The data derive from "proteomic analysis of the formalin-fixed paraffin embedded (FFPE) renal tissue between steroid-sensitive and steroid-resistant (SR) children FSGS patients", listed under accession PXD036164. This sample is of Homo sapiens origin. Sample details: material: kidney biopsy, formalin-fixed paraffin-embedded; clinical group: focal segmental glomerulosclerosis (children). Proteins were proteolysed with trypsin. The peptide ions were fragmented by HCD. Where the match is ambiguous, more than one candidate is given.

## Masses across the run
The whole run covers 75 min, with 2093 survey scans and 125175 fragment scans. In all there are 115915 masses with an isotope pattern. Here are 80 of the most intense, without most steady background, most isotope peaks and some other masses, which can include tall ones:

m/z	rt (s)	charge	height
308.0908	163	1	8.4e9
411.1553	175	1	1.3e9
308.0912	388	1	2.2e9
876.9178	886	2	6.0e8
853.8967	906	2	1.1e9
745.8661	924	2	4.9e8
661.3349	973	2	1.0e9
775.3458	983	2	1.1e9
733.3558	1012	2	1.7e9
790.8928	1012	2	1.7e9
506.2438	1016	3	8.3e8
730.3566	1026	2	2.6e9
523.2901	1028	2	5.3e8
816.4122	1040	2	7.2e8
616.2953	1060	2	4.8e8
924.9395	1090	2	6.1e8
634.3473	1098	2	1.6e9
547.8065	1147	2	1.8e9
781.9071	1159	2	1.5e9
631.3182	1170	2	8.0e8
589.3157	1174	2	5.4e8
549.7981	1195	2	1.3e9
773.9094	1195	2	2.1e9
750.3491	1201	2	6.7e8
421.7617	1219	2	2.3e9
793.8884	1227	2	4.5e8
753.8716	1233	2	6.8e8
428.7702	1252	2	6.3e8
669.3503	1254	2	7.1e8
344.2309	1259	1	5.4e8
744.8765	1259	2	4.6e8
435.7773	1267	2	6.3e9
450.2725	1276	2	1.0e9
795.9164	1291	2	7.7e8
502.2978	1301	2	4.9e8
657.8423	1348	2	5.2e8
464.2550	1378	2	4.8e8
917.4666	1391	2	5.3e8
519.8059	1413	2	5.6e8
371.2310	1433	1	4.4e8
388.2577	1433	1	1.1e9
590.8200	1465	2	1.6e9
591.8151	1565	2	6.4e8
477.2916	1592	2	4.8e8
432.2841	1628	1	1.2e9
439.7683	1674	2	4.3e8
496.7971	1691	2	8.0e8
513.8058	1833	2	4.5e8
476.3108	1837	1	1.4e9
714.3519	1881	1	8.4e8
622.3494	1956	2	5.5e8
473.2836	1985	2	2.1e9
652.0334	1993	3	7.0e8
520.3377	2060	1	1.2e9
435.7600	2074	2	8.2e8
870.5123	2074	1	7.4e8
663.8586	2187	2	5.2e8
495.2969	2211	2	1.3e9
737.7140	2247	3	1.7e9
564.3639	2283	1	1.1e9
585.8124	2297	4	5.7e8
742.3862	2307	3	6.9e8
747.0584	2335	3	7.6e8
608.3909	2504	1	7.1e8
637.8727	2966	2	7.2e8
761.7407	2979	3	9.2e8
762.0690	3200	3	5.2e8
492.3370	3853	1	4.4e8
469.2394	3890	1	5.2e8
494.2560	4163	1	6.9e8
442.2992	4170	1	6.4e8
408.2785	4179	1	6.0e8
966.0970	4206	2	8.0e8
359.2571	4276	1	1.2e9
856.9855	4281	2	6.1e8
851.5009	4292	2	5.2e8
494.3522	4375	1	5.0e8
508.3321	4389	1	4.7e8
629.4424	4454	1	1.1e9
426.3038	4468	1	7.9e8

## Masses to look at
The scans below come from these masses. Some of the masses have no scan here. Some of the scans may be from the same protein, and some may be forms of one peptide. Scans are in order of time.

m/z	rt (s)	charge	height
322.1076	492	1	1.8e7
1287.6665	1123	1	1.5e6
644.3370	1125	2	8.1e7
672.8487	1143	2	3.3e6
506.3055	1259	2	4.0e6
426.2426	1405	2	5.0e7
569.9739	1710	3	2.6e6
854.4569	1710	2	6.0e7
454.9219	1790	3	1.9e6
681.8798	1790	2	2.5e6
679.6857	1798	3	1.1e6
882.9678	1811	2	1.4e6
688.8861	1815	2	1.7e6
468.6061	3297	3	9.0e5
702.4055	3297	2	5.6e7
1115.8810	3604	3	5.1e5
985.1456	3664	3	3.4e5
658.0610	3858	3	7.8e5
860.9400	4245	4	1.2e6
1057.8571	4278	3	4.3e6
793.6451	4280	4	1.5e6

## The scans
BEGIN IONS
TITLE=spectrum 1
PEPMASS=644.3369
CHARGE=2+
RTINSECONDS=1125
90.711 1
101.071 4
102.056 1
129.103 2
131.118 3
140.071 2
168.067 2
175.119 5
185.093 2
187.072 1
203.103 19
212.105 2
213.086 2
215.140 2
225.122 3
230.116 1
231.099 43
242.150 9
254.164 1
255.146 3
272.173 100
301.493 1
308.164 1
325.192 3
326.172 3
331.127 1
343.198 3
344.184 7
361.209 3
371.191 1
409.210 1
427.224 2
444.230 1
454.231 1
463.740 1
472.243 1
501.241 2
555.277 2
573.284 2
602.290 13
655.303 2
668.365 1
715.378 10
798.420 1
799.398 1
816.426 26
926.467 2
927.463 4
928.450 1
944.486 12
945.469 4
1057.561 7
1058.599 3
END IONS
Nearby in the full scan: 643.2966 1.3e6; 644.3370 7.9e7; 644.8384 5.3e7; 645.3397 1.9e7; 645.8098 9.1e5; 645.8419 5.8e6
Call: TELQTITNDPR [firm, 99%]
What each peak is: 272.173 -> y_2; 231.099 -> b_2; 816.426 -> y_7; 203.103 -> a_2; 602.290 -> y_5; 944.486 -> y_8; 715.378 -> y_6; 242.150 -> internal LQ; 1057.561 -> y_9; 344.184 -> b_3; 175.119 -> y_1; 101.071 -> immonium Q; 927.463 -> y_8-NH3; 255.146 -> y_2-NH3; 343.198 -> internal LQT; 326.172 -> b_3-H2O; 501.241 -> y_4; 573.284 -> b_5; 215.140 -> internal TI; 555.277 -> b_5-H2O; 926.467 -> y_8-H2O; 212.105 -> internal QT-H2O; 213.086 -> b_2-H2O; 230.116 -> internal QT; 798.420 -> y_7-H2O; 331.127 -> internal TND; 254.164 -> y_2-H2O; 472.243 -> b_4; 102.056 -> immonium E; 463.740 -> y_8-H2O++; 371.191 -> internal ELQ; 668.365 -> b_6-H2O; 454.231 -> b_4-H2O; 799.398 -> y_7-NH3

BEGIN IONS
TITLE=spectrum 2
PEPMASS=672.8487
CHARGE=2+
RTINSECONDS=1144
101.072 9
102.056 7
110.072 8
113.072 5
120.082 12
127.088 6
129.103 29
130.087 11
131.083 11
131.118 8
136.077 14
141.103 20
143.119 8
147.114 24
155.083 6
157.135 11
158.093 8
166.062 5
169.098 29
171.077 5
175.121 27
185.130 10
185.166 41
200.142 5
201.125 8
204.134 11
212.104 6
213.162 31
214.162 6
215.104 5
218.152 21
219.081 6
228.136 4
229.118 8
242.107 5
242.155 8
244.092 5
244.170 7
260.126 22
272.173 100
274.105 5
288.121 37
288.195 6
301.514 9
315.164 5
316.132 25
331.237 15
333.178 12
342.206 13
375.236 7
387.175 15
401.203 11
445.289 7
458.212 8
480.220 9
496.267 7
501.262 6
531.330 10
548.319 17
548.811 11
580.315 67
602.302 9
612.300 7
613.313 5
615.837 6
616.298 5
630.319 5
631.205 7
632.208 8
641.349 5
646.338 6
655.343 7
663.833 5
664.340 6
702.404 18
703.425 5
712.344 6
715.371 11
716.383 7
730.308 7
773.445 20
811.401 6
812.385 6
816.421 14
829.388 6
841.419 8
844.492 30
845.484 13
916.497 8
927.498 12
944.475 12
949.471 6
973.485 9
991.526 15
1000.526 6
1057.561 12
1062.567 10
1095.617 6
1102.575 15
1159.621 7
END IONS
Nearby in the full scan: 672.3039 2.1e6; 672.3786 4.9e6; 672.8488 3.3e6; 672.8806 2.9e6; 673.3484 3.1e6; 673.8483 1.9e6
Call: TE[Carbamidomethyl]LQTITNDPR [tentative, 40%] / [Carbamidomethyl]-TELQTITNDPR [speculative, 35%]
What each peak is, taking the likeliest candidate: 272.173 -> y_2; 288.121 -> b_2; 175.121 -> y_1; 260.126 -> a_2; 816.421 -> y_7; 944.475 -> y_8; 1057.561 -> y_9; 401.203 -> b_3; 715.371 -> y_6; 101.072 -> immonium Q; 158.093 -> y_1-NH3; 612.300 -> b_5-H2O; 664.340 -> precursor-NH3++; 663.833 -> precursor-H2O++; 613.313 -> y_10-H2O++; 630.319 -> b_5

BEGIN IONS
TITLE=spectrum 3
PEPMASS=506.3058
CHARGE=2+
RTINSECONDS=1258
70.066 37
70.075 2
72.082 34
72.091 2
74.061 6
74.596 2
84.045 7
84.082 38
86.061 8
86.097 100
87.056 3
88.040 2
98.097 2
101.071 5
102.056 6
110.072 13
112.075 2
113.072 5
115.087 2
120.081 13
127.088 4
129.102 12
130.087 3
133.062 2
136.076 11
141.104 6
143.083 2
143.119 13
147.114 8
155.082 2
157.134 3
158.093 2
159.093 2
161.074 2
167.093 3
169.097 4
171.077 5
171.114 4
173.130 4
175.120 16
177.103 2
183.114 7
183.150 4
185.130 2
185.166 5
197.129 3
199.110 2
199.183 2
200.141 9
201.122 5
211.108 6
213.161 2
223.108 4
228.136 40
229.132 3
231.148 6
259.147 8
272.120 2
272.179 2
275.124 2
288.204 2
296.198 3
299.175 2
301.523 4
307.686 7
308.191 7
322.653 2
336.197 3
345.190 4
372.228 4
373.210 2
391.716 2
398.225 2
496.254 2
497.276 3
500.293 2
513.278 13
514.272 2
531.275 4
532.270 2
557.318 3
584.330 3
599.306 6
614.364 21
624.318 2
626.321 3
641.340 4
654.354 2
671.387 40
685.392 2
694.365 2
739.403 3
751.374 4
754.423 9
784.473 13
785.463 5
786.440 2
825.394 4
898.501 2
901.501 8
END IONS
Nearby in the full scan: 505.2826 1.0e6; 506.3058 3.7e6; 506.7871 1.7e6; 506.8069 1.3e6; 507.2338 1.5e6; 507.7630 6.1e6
Call: LNIGPSK[Formyl]VR [good, 90%]
What each peak is: 86.097 -> immonium L/I; 671.387 -> y_6; 228.136 -> b_2; 70.066 -> immonium P; 72.082 -> immonium V; 614.364 -> y_5; 175.120 -> y_1; 784.473 -> y_7; 143.119 -> internal IG-CO; 200.141 -> a_2; 307.686 -> y_5++; 211.108 -> b_2-NH3; 171.114 -> internal IG; 127.088 -> internal GP-CO; 87.056 -> immonium N; 336.197 -> y_6++; 155.082 -> internal GP; 299.175 -> y_5-NH3++; 654.354 -> y_6-NH3; 158.093 -> y_1-NH3

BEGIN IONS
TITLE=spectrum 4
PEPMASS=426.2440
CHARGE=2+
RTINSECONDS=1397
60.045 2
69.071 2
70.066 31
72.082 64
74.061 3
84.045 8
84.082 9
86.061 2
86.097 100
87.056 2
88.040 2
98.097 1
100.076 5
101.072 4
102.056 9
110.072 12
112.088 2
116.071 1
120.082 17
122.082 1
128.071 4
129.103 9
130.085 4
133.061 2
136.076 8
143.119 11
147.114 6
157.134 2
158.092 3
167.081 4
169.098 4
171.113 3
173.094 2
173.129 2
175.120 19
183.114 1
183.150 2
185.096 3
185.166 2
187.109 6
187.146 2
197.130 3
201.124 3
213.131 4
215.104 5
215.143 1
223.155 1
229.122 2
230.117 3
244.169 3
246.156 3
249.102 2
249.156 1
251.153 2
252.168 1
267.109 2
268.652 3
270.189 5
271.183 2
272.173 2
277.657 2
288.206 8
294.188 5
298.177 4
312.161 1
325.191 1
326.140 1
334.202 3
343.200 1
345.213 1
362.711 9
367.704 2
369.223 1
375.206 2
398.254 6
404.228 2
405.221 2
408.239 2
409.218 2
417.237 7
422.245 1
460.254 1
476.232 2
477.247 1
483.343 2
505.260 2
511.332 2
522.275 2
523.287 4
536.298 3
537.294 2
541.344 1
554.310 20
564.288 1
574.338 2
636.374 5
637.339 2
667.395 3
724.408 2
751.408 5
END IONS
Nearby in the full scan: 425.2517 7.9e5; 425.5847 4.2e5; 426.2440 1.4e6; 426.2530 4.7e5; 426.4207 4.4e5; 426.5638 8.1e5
Call: [Formyl]-VGLEHLR [good, 90%]
What each peak is: 86.097 -> immonium L/I; 72.082 -> immonium V; 554.310 -> y_4; 175.120 -> y_1; 110.072 -> immonium H; 143.119 -> internal GL-CO; 102.056 -> immonium E; 362.711 -> y_6++; 84.045 -> immonium E-H2O; 288.206 -> y_2; 417.237 -> precursor-H2O++; 270.189 -> a_3; 100.076 -> a_1; 167.081 -> b_2-H2O; 298.177 -> b_3; 128.071 -> b_1; 171.113 -> internal GL; 536.298 -> y_4-H2O; 268.652 -> y_4-H2O++; 334.202 -> y_5++; 185.096 -> b_2; 667.395 -> y_5; 158.092 -> y_1-NH3; 724.408 -> y_6; 408.239 -> y_3-NH3; 409.218 -> b_4-H2O; 112.088 -> immonium R-NH3; 251.153 -> internal HL; 277.657 -> y_4++; 271.183 -> y_2-NH3; 249.102 -> internal EH-H2O; 267.109 -> internal EH; 325.191 -> y_5-H2O++; 564.288 -> b_5

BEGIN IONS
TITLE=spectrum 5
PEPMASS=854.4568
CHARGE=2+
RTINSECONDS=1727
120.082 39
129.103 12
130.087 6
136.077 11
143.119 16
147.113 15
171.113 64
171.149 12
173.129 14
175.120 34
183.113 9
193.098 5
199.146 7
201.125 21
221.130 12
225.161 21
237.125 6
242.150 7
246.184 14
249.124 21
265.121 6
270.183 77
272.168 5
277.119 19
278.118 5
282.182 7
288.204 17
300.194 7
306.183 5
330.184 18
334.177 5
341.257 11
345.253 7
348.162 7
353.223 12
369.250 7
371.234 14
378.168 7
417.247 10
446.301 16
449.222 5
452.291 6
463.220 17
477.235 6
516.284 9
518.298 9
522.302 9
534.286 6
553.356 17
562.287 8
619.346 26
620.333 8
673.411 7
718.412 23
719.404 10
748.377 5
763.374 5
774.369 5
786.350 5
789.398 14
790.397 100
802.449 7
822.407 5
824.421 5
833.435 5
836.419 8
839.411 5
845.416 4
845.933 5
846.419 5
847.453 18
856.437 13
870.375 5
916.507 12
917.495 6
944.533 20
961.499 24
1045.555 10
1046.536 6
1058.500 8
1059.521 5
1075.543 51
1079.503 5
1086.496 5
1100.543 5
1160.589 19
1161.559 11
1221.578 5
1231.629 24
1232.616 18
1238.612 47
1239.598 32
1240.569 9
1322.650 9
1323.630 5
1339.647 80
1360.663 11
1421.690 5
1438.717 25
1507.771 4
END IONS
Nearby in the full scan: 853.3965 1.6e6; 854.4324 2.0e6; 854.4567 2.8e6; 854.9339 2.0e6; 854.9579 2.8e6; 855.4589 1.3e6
Call: VAVVTYNNEVTTEIR [firm, 99%]
What each peak is: 1339.647 -> y_11; 270.183 -> b_3; 171.113 -> b_2; 1075.543 -> y_9; 1238.612 -> y_10; 175.120 -> y_1; 619.346 -> y_5; 1438.717 -> y_12; 961.499 -> y_8; 718.412 -> y_6; 847.453 -> y_7; 288.204 -> y_2; 143.119 -> a_2; 136.077 -> immonium Y; 341.257 -> a_4; 417.247 -> y_3; 518.298 -> y_4; 1058.500 -> y_9-NH3; 369.250 -> b_4; 282.182 -> internal VVT-H2O; 300.194 -> internal VVT; 452.291 -> b_5-H2O; 1221.578 -> y_10-NH3; 845.933 -> precursor-NH3++; 1421.690 -> y_12-NH3
Looks chimeric with: VTFEADENENITVVK/2 at m/z 854.43, with 147.113 -> y_1; 201.125 -> b_2; 246.184 -> y_2; 345.253 -> y_3; 446.301 -> y_4; 477.235 -> b_4; 916.507 -> y_8; 1045.555 -> y_9; 1160.589 -> y_10; 1231.629 -> y_11; 1360.663 -> y_12

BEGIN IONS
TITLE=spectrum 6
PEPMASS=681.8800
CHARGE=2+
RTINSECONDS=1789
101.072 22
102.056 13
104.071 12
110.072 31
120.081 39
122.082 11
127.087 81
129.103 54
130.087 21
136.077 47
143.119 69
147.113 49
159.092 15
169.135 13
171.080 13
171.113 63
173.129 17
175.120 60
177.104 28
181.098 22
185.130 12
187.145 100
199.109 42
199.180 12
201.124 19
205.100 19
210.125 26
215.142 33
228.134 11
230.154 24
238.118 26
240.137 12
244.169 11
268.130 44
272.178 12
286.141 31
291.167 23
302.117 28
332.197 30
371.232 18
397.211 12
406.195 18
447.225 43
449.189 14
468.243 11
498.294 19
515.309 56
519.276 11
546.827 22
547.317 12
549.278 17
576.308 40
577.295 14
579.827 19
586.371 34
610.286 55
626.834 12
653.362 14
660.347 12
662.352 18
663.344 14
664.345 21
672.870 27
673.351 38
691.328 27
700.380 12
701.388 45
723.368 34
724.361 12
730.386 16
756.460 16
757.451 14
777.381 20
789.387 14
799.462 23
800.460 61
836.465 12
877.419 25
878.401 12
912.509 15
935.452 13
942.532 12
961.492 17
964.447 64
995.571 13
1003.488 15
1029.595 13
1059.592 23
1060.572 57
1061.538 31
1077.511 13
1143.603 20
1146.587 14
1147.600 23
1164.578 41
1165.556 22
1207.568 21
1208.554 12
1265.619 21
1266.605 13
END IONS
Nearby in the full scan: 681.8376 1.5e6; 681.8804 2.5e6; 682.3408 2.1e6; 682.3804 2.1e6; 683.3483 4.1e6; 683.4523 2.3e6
Call: GFESK[Methyl]VDAILNR [good, 85%]
What each peak is: 800.460 -> y_7; 175.120 -> y_1; 515.309 -> y_9++; 701.388 -> y_6; 120.081 -> immonium F; 673.351 -> precursor-NH3++; 586.371 -> y_5; 286.141 -> internal VDA; 177.104 -> a_2; 672.870 -> precursor-H2O++; 777.381 -> b_7; 498.294 -> y_4-NH3; 205.100 -> b_2; 579.827 -> y_10++; 662.352 -> b_6; 961.492 -> b_9; 653.362 -> y_11++; 1029.595 -> y_9; 102.056 -> immonium E

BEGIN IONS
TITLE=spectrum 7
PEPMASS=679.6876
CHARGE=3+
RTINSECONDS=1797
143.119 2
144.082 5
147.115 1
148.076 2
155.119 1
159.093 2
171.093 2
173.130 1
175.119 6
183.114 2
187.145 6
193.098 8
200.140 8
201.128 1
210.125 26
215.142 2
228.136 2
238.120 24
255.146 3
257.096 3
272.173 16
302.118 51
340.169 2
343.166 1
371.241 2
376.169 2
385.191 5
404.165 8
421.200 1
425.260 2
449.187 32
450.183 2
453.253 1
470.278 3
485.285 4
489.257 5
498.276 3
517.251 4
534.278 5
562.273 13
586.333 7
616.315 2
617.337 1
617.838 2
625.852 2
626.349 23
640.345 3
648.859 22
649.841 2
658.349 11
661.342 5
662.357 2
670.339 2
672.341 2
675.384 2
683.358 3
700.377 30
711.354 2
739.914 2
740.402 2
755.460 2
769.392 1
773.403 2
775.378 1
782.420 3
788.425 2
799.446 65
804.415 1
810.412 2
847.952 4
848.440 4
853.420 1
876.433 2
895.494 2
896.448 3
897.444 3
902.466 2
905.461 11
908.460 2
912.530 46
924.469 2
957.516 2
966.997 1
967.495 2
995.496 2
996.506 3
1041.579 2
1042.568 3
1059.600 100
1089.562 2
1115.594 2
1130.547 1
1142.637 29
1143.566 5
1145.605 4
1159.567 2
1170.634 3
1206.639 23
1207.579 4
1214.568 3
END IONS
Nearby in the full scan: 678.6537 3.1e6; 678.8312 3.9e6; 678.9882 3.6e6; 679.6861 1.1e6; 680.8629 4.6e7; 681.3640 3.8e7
Call: NIDSEEVGK[Dimethyl]IASNSATAFR [tentative, 40%]
What each peak is: 210.125 -> b_2-H2O; 905.461 -> y_17++; 200.140 -> a_2; 175.119 -> y_1; 847.952 -> y_16++; 896.448 -> y_17-H2O++; 675.384 -> y_13++; 739.914 -> y_14++; 228.136 -> b_2; 924.469 -> y_9; 625.852 -> y_12++; 617.838 -> y_12-NH3++ isotope; 853.420 -> y_8; 343.166 -> b_3; 617.337 -> y_12-NH3++; 804.415 -> y_15++

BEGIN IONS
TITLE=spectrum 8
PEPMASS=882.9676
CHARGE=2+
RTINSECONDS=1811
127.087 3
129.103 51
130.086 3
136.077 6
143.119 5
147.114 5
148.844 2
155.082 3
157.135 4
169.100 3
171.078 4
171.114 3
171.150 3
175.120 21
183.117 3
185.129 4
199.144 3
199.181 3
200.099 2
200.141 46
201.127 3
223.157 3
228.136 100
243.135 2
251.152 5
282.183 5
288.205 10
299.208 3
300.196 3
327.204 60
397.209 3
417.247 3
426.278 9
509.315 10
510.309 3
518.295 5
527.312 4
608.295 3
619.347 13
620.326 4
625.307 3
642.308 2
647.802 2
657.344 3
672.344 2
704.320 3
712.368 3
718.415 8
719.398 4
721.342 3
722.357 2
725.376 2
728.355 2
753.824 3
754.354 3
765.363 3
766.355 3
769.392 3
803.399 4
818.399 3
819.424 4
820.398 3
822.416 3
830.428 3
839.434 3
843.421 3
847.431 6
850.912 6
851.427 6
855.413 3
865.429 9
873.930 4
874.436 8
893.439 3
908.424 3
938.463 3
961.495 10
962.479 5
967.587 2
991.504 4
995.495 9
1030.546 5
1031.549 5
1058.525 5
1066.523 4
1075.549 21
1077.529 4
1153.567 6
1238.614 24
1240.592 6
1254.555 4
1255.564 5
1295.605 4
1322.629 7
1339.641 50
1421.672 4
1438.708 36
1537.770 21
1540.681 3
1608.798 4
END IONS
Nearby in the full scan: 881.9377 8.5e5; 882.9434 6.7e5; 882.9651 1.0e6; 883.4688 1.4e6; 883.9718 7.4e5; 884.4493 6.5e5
Compared with scan 5, this peptide measures about 57.02 Da heavier. The peaks in common include scan 5's y_4, y_5, y_6, y_8, y_9, y_10, y_11 and y_12. Shifted by that mass: that scan's b_2 to 228.136, b_3 to 327.204, b_4 to 426.278.
Call: [Carbamidomethyl]-VAVVTYNNEVTTEIR [good, 85%]
What each peak is: 228.136 -> b_2; 327.204 -> b_3; 129.103 -> a_1; 1339.641 -> y_11; 200.141 -> a_2; 1438.708 -> y_12; 1238.614 -> y_10; 1075.549 -> y_9; 175.120 -> y_1; 1537.770 -> y_13; 619.347 -> y_5; 509.315 -> b_5-H2O; 961.495 -> y_8; 288.205 -> y_2; 426.278 -> b_4; 718.415 -> y_6; 874.436 -> precursor-NH3++; 1322.629 -> y_11-NH3; 136.077 -> immonium Y; 282.183 -> internal VVT-H2O; 143.119 -> internal AV-CO; 1058.525 -> y_9-NH3; 518.295 -> y_4; 527.312 -> b_5; 1608.798 -> y_14; 1421.672 -> y_12-NH3; 171.114 -> internal AV; 300.196 -> internal VVT; 417.247 -> y_3; 199.144 -> internal VV; 171.150 -> internal VV-CO; 299.208 -> a_3; 830.428 -> y_7-NH3; 769.392 -> y_13++; 243.135 -> internal EI

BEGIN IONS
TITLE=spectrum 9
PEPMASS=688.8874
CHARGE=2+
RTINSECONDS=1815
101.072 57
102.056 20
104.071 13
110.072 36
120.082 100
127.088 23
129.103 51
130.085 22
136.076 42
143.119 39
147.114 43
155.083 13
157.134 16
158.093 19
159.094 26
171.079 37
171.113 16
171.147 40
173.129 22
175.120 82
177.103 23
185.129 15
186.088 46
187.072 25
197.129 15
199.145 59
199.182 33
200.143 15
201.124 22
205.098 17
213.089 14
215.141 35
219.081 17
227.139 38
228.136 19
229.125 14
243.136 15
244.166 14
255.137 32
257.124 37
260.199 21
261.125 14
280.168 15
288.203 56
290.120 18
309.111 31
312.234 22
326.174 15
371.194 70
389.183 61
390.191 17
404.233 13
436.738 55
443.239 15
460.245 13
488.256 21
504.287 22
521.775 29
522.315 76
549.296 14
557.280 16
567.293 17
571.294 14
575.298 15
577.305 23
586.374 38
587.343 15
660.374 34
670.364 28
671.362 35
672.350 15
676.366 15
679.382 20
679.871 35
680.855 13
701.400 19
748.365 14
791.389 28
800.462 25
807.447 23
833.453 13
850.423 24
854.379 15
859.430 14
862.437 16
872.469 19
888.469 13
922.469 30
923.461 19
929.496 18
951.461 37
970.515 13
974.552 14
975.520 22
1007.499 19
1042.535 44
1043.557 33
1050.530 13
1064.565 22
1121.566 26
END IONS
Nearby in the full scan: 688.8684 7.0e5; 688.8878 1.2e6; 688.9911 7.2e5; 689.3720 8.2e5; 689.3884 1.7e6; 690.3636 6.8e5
Relative to scan 6, this peptide measures about 14.01 Da heavier. Recurring here: that scan's b_2, y_1, y_5, y_6 and y_7. Moved by the same mass, divided by the ion's charge: that scan's b_6 to 676.366, b_7 to 791.389, b_9 to 975.520, y_9++ to 522.315, y_11++ to 660.374.
Call: GFESK[Dimethyl]VDAILNR [good, 85%]
What each peak is: 120.082 -> immonium F; 175.120 -> y_1; 522.315 -> y_9++; 586.374 -> y_5; 679.871 -> precursor-H2O++; 660.374 -> y_11++; 791.389 -> b_7; 800.462 -> y_7; 577.305 -> b_5; 177.103 -> a_2; 975.520 -> b_9; 488.256 -> b_9++; 102.056 -> immonium E; 701.400 -> y_6; 158.093 -> y_1-NH3; 205.098 -> b_2; 862.437 -> b_8; 676.366 -> b_6

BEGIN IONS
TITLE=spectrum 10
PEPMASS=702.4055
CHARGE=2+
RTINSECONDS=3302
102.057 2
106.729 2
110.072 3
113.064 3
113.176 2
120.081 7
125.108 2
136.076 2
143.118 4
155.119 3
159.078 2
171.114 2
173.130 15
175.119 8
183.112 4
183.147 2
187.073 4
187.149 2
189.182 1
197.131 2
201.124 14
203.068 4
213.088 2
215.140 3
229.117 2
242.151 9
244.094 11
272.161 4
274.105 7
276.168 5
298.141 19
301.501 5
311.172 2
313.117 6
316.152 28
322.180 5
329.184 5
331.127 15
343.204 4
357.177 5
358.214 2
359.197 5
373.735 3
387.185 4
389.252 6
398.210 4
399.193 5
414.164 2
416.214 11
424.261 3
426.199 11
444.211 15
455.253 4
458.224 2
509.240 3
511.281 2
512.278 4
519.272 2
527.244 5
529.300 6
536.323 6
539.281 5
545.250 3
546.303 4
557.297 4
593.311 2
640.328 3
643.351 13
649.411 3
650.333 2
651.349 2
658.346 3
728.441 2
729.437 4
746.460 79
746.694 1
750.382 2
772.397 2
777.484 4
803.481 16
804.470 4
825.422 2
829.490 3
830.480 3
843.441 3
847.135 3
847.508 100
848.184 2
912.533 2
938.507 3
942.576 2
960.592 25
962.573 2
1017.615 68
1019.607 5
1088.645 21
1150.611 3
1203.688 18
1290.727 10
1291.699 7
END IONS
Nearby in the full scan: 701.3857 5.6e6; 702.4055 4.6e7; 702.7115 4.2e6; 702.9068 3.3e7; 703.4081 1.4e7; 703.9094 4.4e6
Call: LSDAGITPLFLTR [firm, 99%]
What each peak is: 847.508 -> y_7; 746.460 -> y_6; 1017.615 -> y_9; 316.152 -> b_3; 960.592 -> y_8; 1088.645 -> y_10; 298.141 -> b_3-H2O; 1203.688 -> y_11; 444.211 -> b_5; 173.130 -> a_2; 331.127 -> internal SDAG; 201.124 -> b_2; 416.214 -> a_5; 244.094 -> internal DAG; 426.199 -> b_5-H2O; 1290.727 -> y_12; 242.151 -> internal AGI; 175.119 -> y_1; 120.081 -> immonium F; 274.105 -> internal SDA; 529.300 -> a_6; 389.252 -> y_3; 536.323 -> y_4; 276.168 -> y_2; 359.197 -> a_4; 539.281 -> b_6-H2O; 357.177 -> internal DAGI; 143.118 -> internal GI-CO; 187.073 -> internal DA; 203.068 -> internal SD; 183.112 -> b_2-H2O; 729.437 -> y_6-NH3; 272.161 -> internal GIT; 387.185 -> b_4; 557.297 -> b_6; 640.328 -> b_7-H2O; 215.140 -> internal IT; 373.735 -> y_6++; 830.480 -> y_7-NH3; 829.490 -> y_7-H2O; 424.261 -> y_7++; 649.411 -> y_5; 658.346 -> b_7; 197.131 -> internal IT-H2O; 159.078 -> internal DA-CO; 942.576 -> y_8-H2O; 171.114 -> internal GI; 728.441 -> y_6-H2O; 358.214 -> internal PLF

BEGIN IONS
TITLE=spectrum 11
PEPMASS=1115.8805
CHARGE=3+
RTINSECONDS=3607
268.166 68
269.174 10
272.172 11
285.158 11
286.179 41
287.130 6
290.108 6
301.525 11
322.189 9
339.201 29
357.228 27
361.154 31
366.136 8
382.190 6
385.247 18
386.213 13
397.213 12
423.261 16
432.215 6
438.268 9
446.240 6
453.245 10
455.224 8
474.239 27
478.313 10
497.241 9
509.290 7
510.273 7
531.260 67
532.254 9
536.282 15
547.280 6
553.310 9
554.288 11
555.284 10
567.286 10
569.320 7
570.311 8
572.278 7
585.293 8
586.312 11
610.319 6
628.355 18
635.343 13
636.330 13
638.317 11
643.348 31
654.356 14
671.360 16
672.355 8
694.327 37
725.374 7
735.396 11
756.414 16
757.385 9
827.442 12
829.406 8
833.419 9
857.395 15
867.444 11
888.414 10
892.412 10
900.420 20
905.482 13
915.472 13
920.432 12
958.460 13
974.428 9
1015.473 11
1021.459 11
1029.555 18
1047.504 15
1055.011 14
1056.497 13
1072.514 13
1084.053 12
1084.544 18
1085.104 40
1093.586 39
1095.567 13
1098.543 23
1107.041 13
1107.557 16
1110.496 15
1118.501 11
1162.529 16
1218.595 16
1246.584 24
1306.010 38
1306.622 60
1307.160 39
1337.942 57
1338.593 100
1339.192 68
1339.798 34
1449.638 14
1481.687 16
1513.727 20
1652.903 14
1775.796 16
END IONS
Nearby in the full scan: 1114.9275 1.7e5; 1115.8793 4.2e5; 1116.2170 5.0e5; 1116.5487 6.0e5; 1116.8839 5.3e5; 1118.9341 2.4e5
Call: VSVVANTPSGPVEAFDFDEYQPEM[Oxidation]LEK[Dimethyl]FR [speculative, 35%]
What each peak is: 268.166 -> b_3-H2O; 286.179 -> b_3; 1093.586 -> y_8; 1513.727 -> y_11; 385.247 -> b_4; 671.360 -> b_7; 1775.796 -> y_13; 1110.496 -> y_17-H2O++; 654.356 -> b_7-NH3; 478.313 -> y_3; 888.414 -> y_13++; 322.189 -> y_2; 757.385 -> y_11++; 438.268 -> b_5-H2O; 725.374 -> y_11-CH4SO++; 547.280 -> y_8++

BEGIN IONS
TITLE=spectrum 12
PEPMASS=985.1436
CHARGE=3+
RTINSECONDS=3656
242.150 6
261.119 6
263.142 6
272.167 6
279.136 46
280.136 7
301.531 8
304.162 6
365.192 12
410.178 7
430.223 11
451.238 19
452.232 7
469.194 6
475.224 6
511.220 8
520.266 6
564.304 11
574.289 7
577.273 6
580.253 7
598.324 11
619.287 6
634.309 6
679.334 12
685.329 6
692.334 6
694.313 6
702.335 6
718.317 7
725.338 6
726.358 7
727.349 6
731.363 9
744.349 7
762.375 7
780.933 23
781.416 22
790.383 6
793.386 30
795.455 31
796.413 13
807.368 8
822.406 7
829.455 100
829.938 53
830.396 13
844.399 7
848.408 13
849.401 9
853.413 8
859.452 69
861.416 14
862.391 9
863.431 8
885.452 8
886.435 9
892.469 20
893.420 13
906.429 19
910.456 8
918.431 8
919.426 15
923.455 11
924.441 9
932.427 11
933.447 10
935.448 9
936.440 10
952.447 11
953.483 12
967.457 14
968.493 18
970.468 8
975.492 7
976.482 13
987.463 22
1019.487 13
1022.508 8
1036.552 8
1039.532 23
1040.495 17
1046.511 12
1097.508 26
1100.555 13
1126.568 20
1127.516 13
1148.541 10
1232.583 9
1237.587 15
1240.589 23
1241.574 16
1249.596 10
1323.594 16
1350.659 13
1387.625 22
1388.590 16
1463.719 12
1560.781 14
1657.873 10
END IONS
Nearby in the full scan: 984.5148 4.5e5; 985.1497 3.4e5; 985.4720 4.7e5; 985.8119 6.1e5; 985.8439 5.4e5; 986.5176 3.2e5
Call: VHPDTGIWC[Carbamidomethyl]KAMGIMN[Deamidated]SFLNDIFER with an M+1 precursor [tentative, 50%] / VHPDTGIWC[Carbamidomethyl]KAMGIMNSFLNDIFER with an M+2 precursor [speculative, 10%] / VHPDTGIWC[Carbamidomethyl]KAMGIMNSFLN[Deamidated]DIFER with an M+1 precursor [speculative, 5%]
What each peak is, taking the likeliest candidate: 793.386 -> y_6; 451.238 -> y_3; 906.429 -> b_8; 1237.587 -> y_10-H2O; 679.334 -> y_5; 564.304 -> y_4; 849.401 -> b_15++; 935.448 -> y_16-NH3++; 844.399 -> y_14++; 304.162 -> y_2; 619.287 -> y_10-H2O++; 727.349 -> b_13++

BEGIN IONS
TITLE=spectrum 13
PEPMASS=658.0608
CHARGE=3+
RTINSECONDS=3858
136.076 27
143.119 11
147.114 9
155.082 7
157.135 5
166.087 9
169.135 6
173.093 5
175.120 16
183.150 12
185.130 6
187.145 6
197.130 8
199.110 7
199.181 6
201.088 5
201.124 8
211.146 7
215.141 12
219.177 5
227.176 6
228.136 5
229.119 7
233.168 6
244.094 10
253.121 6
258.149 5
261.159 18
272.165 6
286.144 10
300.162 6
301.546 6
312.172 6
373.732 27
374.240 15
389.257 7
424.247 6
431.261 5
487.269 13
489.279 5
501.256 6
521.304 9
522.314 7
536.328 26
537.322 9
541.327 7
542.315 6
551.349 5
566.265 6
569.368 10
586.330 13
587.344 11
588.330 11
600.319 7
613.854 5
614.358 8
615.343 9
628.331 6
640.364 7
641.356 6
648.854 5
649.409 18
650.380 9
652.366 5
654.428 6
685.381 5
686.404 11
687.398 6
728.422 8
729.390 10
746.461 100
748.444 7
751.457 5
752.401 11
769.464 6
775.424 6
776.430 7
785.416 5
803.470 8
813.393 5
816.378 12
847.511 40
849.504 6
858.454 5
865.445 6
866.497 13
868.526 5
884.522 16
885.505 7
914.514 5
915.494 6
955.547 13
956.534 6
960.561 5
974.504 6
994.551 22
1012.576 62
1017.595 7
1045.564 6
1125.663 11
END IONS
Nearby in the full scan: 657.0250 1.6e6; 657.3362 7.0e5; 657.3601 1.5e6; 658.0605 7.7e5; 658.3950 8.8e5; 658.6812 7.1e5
Relative to scan 10, the neutral mass is about 568.36 Da heavier. Shared peaks include that scan's y_1, y_3, y_4, y_5, y_6, y_6++, y_7 and y_9. Shifted by that mass: that scan's b_3 to 884.522 (b_8 here), b_4 to 955.547 (b_9 here), b_5 to 1012.576 (b_10 here), b_6 to 1125.663 (b_11 here).
Call: EAVLK[Dimethyl]LSDAGITPLFLTR [good, 85%]
What each peak is: 746.461 -> y_6; 1012.576 -> b_10; 847.511 -> y_7; 373.732 -> y_6++; 536.328 -> y_4; 994.551 -> b_10-H2O; 649.409 -> y_5; 175.120 -> y_1; 884.522 -> b_8; 866.497 -> b_8-H2O; 955.547 -> b_9; 183.150 -> internal PL-CO; 215.141 -> internal IT; 1125.663 -> b_11; 569.368 -> b_5; 244.094 -> internal DAG; 197.130 -> internal IT-H2O; 201.124 -> internal LS; 211.146 -> internal PL; 389.257 -> y_3; 1017.595 -> y_9; 199.110 -> internal TP; 187.145 -> internal IT-CO; 300.162 -> b_3; 424.247 -> y_7++; 272.165 -> a_3; 751.457 -> b_7-H2O; 173.093 -> a_2; 652.366 -> precursor-NH3+++; 201.088 -> b_2; 551.349 -> b_5-H2O; 613.854 -> b_12++

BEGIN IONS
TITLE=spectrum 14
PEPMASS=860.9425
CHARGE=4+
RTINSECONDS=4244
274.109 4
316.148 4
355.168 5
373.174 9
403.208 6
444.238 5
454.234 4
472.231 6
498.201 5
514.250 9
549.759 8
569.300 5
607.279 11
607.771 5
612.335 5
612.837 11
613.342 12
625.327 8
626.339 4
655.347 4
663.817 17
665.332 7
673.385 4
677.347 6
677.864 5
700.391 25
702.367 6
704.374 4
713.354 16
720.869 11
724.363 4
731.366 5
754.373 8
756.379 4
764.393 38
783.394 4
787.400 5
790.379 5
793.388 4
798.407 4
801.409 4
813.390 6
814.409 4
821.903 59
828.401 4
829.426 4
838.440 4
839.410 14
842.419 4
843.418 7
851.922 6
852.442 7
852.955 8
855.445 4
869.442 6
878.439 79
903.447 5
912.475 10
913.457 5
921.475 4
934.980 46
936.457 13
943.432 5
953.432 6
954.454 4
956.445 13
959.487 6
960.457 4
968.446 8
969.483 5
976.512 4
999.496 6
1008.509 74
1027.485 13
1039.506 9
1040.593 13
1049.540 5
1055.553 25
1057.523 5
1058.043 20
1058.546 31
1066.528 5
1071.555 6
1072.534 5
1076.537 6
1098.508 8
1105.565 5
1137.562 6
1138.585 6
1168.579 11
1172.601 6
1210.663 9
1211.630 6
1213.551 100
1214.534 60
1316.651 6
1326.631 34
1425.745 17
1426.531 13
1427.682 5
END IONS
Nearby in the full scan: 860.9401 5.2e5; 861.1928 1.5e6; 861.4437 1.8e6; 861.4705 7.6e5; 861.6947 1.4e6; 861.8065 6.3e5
Call: YPPPAVESDAADIVFLIDSSEGVRPDGFAHIR [good, 95%]
What each peak is: 1213.551 -> b_12; 878.439 -> y_16++; 1008.509 -> y_18++; 821.903 -> y_15++; 934.980 -> y_17++; 764.393 -> y_14++; 1326.631 -> b_13; 1058.546 -> y_19++ isotope; 700.391 -> y_6; 1058.043 -> y_19++; 956.445 -> b_9; 1027.485 -> b_10; 613.342 -> y_11++ isotope; 720.869 -> y_13++; 612.837 -> y_11++; 912.475 -> y_8; 373.174 -> internal SEGV; 1098.508 -> b_11; 754.373 -> b_7; 625.327 -> b_6; 813.390 -> y_15-NH3++; 999.496 -> y_18-H2O++; 677.347 -> y_12++; 869.442 -> y_16-H2O++; 1049.540 -> y_19-NH3++; 626.339 -> y_5-NH3; 316.148 -> internal VES

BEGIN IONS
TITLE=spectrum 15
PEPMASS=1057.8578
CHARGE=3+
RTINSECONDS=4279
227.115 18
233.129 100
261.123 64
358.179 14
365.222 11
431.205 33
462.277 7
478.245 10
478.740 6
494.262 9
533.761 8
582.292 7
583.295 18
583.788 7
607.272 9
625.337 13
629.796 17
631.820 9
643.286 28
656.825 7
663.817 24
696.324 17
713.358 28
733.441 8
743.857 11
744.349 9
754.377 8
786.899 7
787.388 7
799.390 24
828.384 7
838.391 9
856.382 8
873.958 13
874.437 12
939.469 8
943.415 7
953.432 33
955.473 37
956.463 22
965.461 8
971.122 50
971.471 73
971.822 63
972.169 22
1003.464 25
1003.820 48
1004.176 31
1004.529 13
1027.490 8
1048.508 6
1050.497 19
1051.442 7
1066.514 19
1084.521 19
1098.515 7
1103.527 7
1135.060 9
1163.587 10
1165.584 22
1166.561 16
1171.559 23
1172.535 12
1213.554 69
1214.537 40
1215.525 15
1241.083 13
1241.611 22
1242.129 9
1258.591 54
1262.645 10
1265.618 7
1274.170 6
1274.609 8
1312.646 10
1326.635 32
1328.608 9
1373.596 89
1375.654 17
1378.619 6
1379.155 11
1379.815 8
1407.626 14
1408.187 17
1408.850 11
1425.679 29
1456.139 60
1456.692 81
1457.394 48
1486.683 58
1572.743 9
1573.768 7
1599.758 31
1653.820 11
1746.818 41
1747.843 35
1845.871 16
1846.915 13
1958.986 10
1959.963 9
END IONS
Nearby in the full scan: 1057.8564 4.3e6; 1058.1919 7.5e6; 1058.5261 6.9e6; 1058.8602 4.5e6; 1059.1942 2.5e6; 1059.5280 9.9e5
Compared with scan 14, the neutral mass is about 269.19 Da lighter. Recurring here: that scan's b_6, b_7, b_10, b_11, b_12 and b_13. Shifted by that mass, divided by the ion's charge: scan 14's y_6 to 431.205 (y_4 here), y_8 to 643.286 (y_6 here), y_11++ to 478.245 (y_9++ here), y_14++ to 629.796 (y_12++ here), y_16++ to 743.857 (y_14++ here).
Call: YPPPAVESDAADIVFLIDSSEGVRPDGFAH [firm, 98%]
What each peak is: 233.129 -> a_2; 1373.596 -> y_13; 971.471 -> y_18-NH3++; 1213.554 -> b_12; 261.123 -> b_2; 1486.683 -> y_14; 1258.591 -> y_12; 1746.818 -> y_16; 955.473 -> y_9; 431.205 -> y_4; 1326.635 -> b_13; 1599.758 -> y_15; 1425.679 -> b_14; 643.286 -> y_6; 799.390 -> y_7; 1171.559 -> y_11; 1066.514 -> y_10-H2O; 1084.521 -> y_10; 227.115 -> y_2; 629.796 -> y_12++; 358.179 -> b_3; 625.337 -> b_6; 743.857 -> y_14++; 365.222 -> internal PPAV; 478.245 -> y_9++; 1958.986 -> y_18; 494.262 -> internal PPAVE; 1572.743 -> b_15; 533.761 -> y_10-H2O++; 1027.490 -> b_10; 754.377 -> b_7; 1098.515 -> b_11

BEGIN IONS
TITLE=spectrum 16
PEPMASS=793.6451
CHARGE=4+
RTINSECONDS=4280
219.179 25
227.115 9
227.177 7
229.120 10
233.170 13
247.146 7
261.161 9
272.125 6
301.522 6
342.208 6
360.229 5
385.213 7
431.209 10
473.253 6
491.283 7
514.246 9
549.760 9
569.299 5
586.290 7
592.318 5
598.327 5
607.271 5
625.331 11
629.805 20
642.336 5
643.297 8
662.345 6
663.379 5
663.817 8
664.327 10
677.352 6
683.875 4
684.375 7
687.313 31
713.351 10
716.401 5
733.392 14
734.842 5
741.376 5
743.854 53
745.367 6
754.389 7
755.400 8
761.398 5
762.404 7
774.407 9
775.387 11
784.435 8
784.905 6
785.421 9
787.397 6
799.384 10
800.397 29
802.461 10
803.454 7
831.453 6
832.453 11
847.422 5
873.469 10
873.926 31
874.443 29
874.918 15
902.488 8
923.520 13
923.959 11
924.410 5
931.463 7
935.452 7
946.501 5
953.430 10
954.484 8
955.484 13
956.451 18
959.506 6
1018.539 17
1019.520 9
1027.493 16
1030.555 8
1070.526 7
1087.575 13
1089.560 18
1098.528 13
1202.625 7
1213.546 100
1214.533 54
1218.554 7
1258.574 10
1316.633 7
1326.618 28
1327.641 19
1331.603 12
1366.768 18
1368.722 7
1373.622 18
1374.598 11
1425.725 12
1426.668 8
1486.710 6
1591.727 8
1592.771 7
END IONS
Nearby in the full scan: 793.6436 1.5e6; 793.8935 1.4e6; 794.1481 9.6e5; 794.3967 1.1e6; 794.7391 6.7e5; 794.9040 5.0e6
The same neutral mass as scan 15, at another charge and at about the same time. Shared peaks include that scan's y_6, y_7, y_9, y_12, y_12++, y_13, y_14 and y_14++.
Call: YPPPAVESDAADIVFLIDSSEGVRPDGFAH [good, 90%] / PYPPAVESDAADIVFLIDSSEGVRPDGFAH [speculative, 5%]
What each peak is, taking the likeliest candidate: 1213.546 -> b_12; 743.854 -> y_14++; 687.313 -> y_13++; 873.926 -> y_16++; 800.397 -> y_15++; 1326.618 -> b_13; 629.805 -> y_12++; 956.451 -> b_9; 1373.622 -> y_13; 1027.493 -> b_10; 1098.528 -> b_11; 955.484 -> y_9; 1425.725 -> b_14; 625.331 -> b_6; 431.209 -> y_4; 799.384 -> y_7; 1258.574 -> y_12; 227.115 -> y_2; 643.297 -> y_6; 754.389 -> b_7; 586.290 -> y_11++; 1070.526 -> a_11; 1486.710 -> y_14; 342.208 -> internal LID; 360.229 -> internal IVF; 734.842 -> y_14-H2O++

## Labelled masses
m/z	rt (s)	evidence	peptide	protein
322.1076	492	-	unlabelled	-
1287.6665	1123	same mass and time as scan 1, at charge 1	TELQTITNDPR	COL6A3
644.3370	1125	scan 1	TELQTITNDPR	COL6A3
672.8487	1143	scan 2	TE[Carbamidomethyl]LQTITNDPR (only a guess)	COL6A3, if the peptide is right
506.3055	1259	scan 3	LNIGPSK[Formyl]VR	COL6A3
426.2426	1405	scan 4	[Formyl]-VGLEHLR	COL6A3
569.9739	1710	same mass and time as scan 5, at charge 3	VAVVTYNNEVTTEIR	COL6A3
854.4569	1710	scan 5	VAVVTYNNEVTTEIR	COL6A3
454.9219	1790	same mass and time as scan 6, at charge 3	GFESK[Methyl]VDAILNR	COL6A3
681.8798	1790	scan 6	GFESK[Methyl]VDAILNR	COL6A3
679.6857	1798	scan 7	NIDSEEVGK[Dimethyl]IASNSATAFR (only a guess)	COL6A3, if the peptide is right
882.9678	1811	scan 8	[Carbamidomethyl]-VAVVTYNNEVTTEIR	COL6A3
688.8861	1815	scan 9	GFESK[Dimethyl]VDAILNR	COL6A3
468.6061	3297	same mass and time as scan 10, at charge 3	LSDAGITPLFLTR	COL6A3
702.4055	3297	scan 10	LSDAGITPLFLTR	COL6A3
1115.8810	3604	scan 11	VSVVANTPSGPVEAFDFDEYQPEM[Oxidation]LEK[Dimethyl]FR (only a guess)	COL6A3, if the peptide is right
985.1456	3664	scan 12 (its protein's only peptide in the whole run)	VHPDTGIWC[Carbamidomethyl]KAMGIMN[Deamidated]SFLNDIFER with an M+1 precursor (uncertain)	H2BC20P (or a close relative), if the peptide is right (rests on one peptide)
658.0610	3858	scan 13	EAVLK[Dimethyl]LSDAGITPLFLTR	COL6A3
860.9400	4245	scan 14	YPPPAVESDAADIVFLIDSSEGVRPDGFAHIR	COL6A3
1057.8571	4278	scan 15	YPPPAVESDAADIVFLIDSSEGVRPDGFAH	COL6A3
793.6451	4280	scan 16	YPPPAVESDAADIVFLIDSSEGVRPDGFAH	COL6A3

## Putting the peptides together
- Scans 1, 3, 4, 5, 6, 8, 9, 10, 13, 14, 15 and 16: 9 peptides of Collagen alpha-3(VI) chain (COL6A3, P12111). These scans cover residues 1425-1456, 1466-1474, 1581-1591, 1721-1727, 1857-1868, 2445-2459 and 2528-2545 of its 3177 residues. Scans 2, 7 and 11 may belong here too.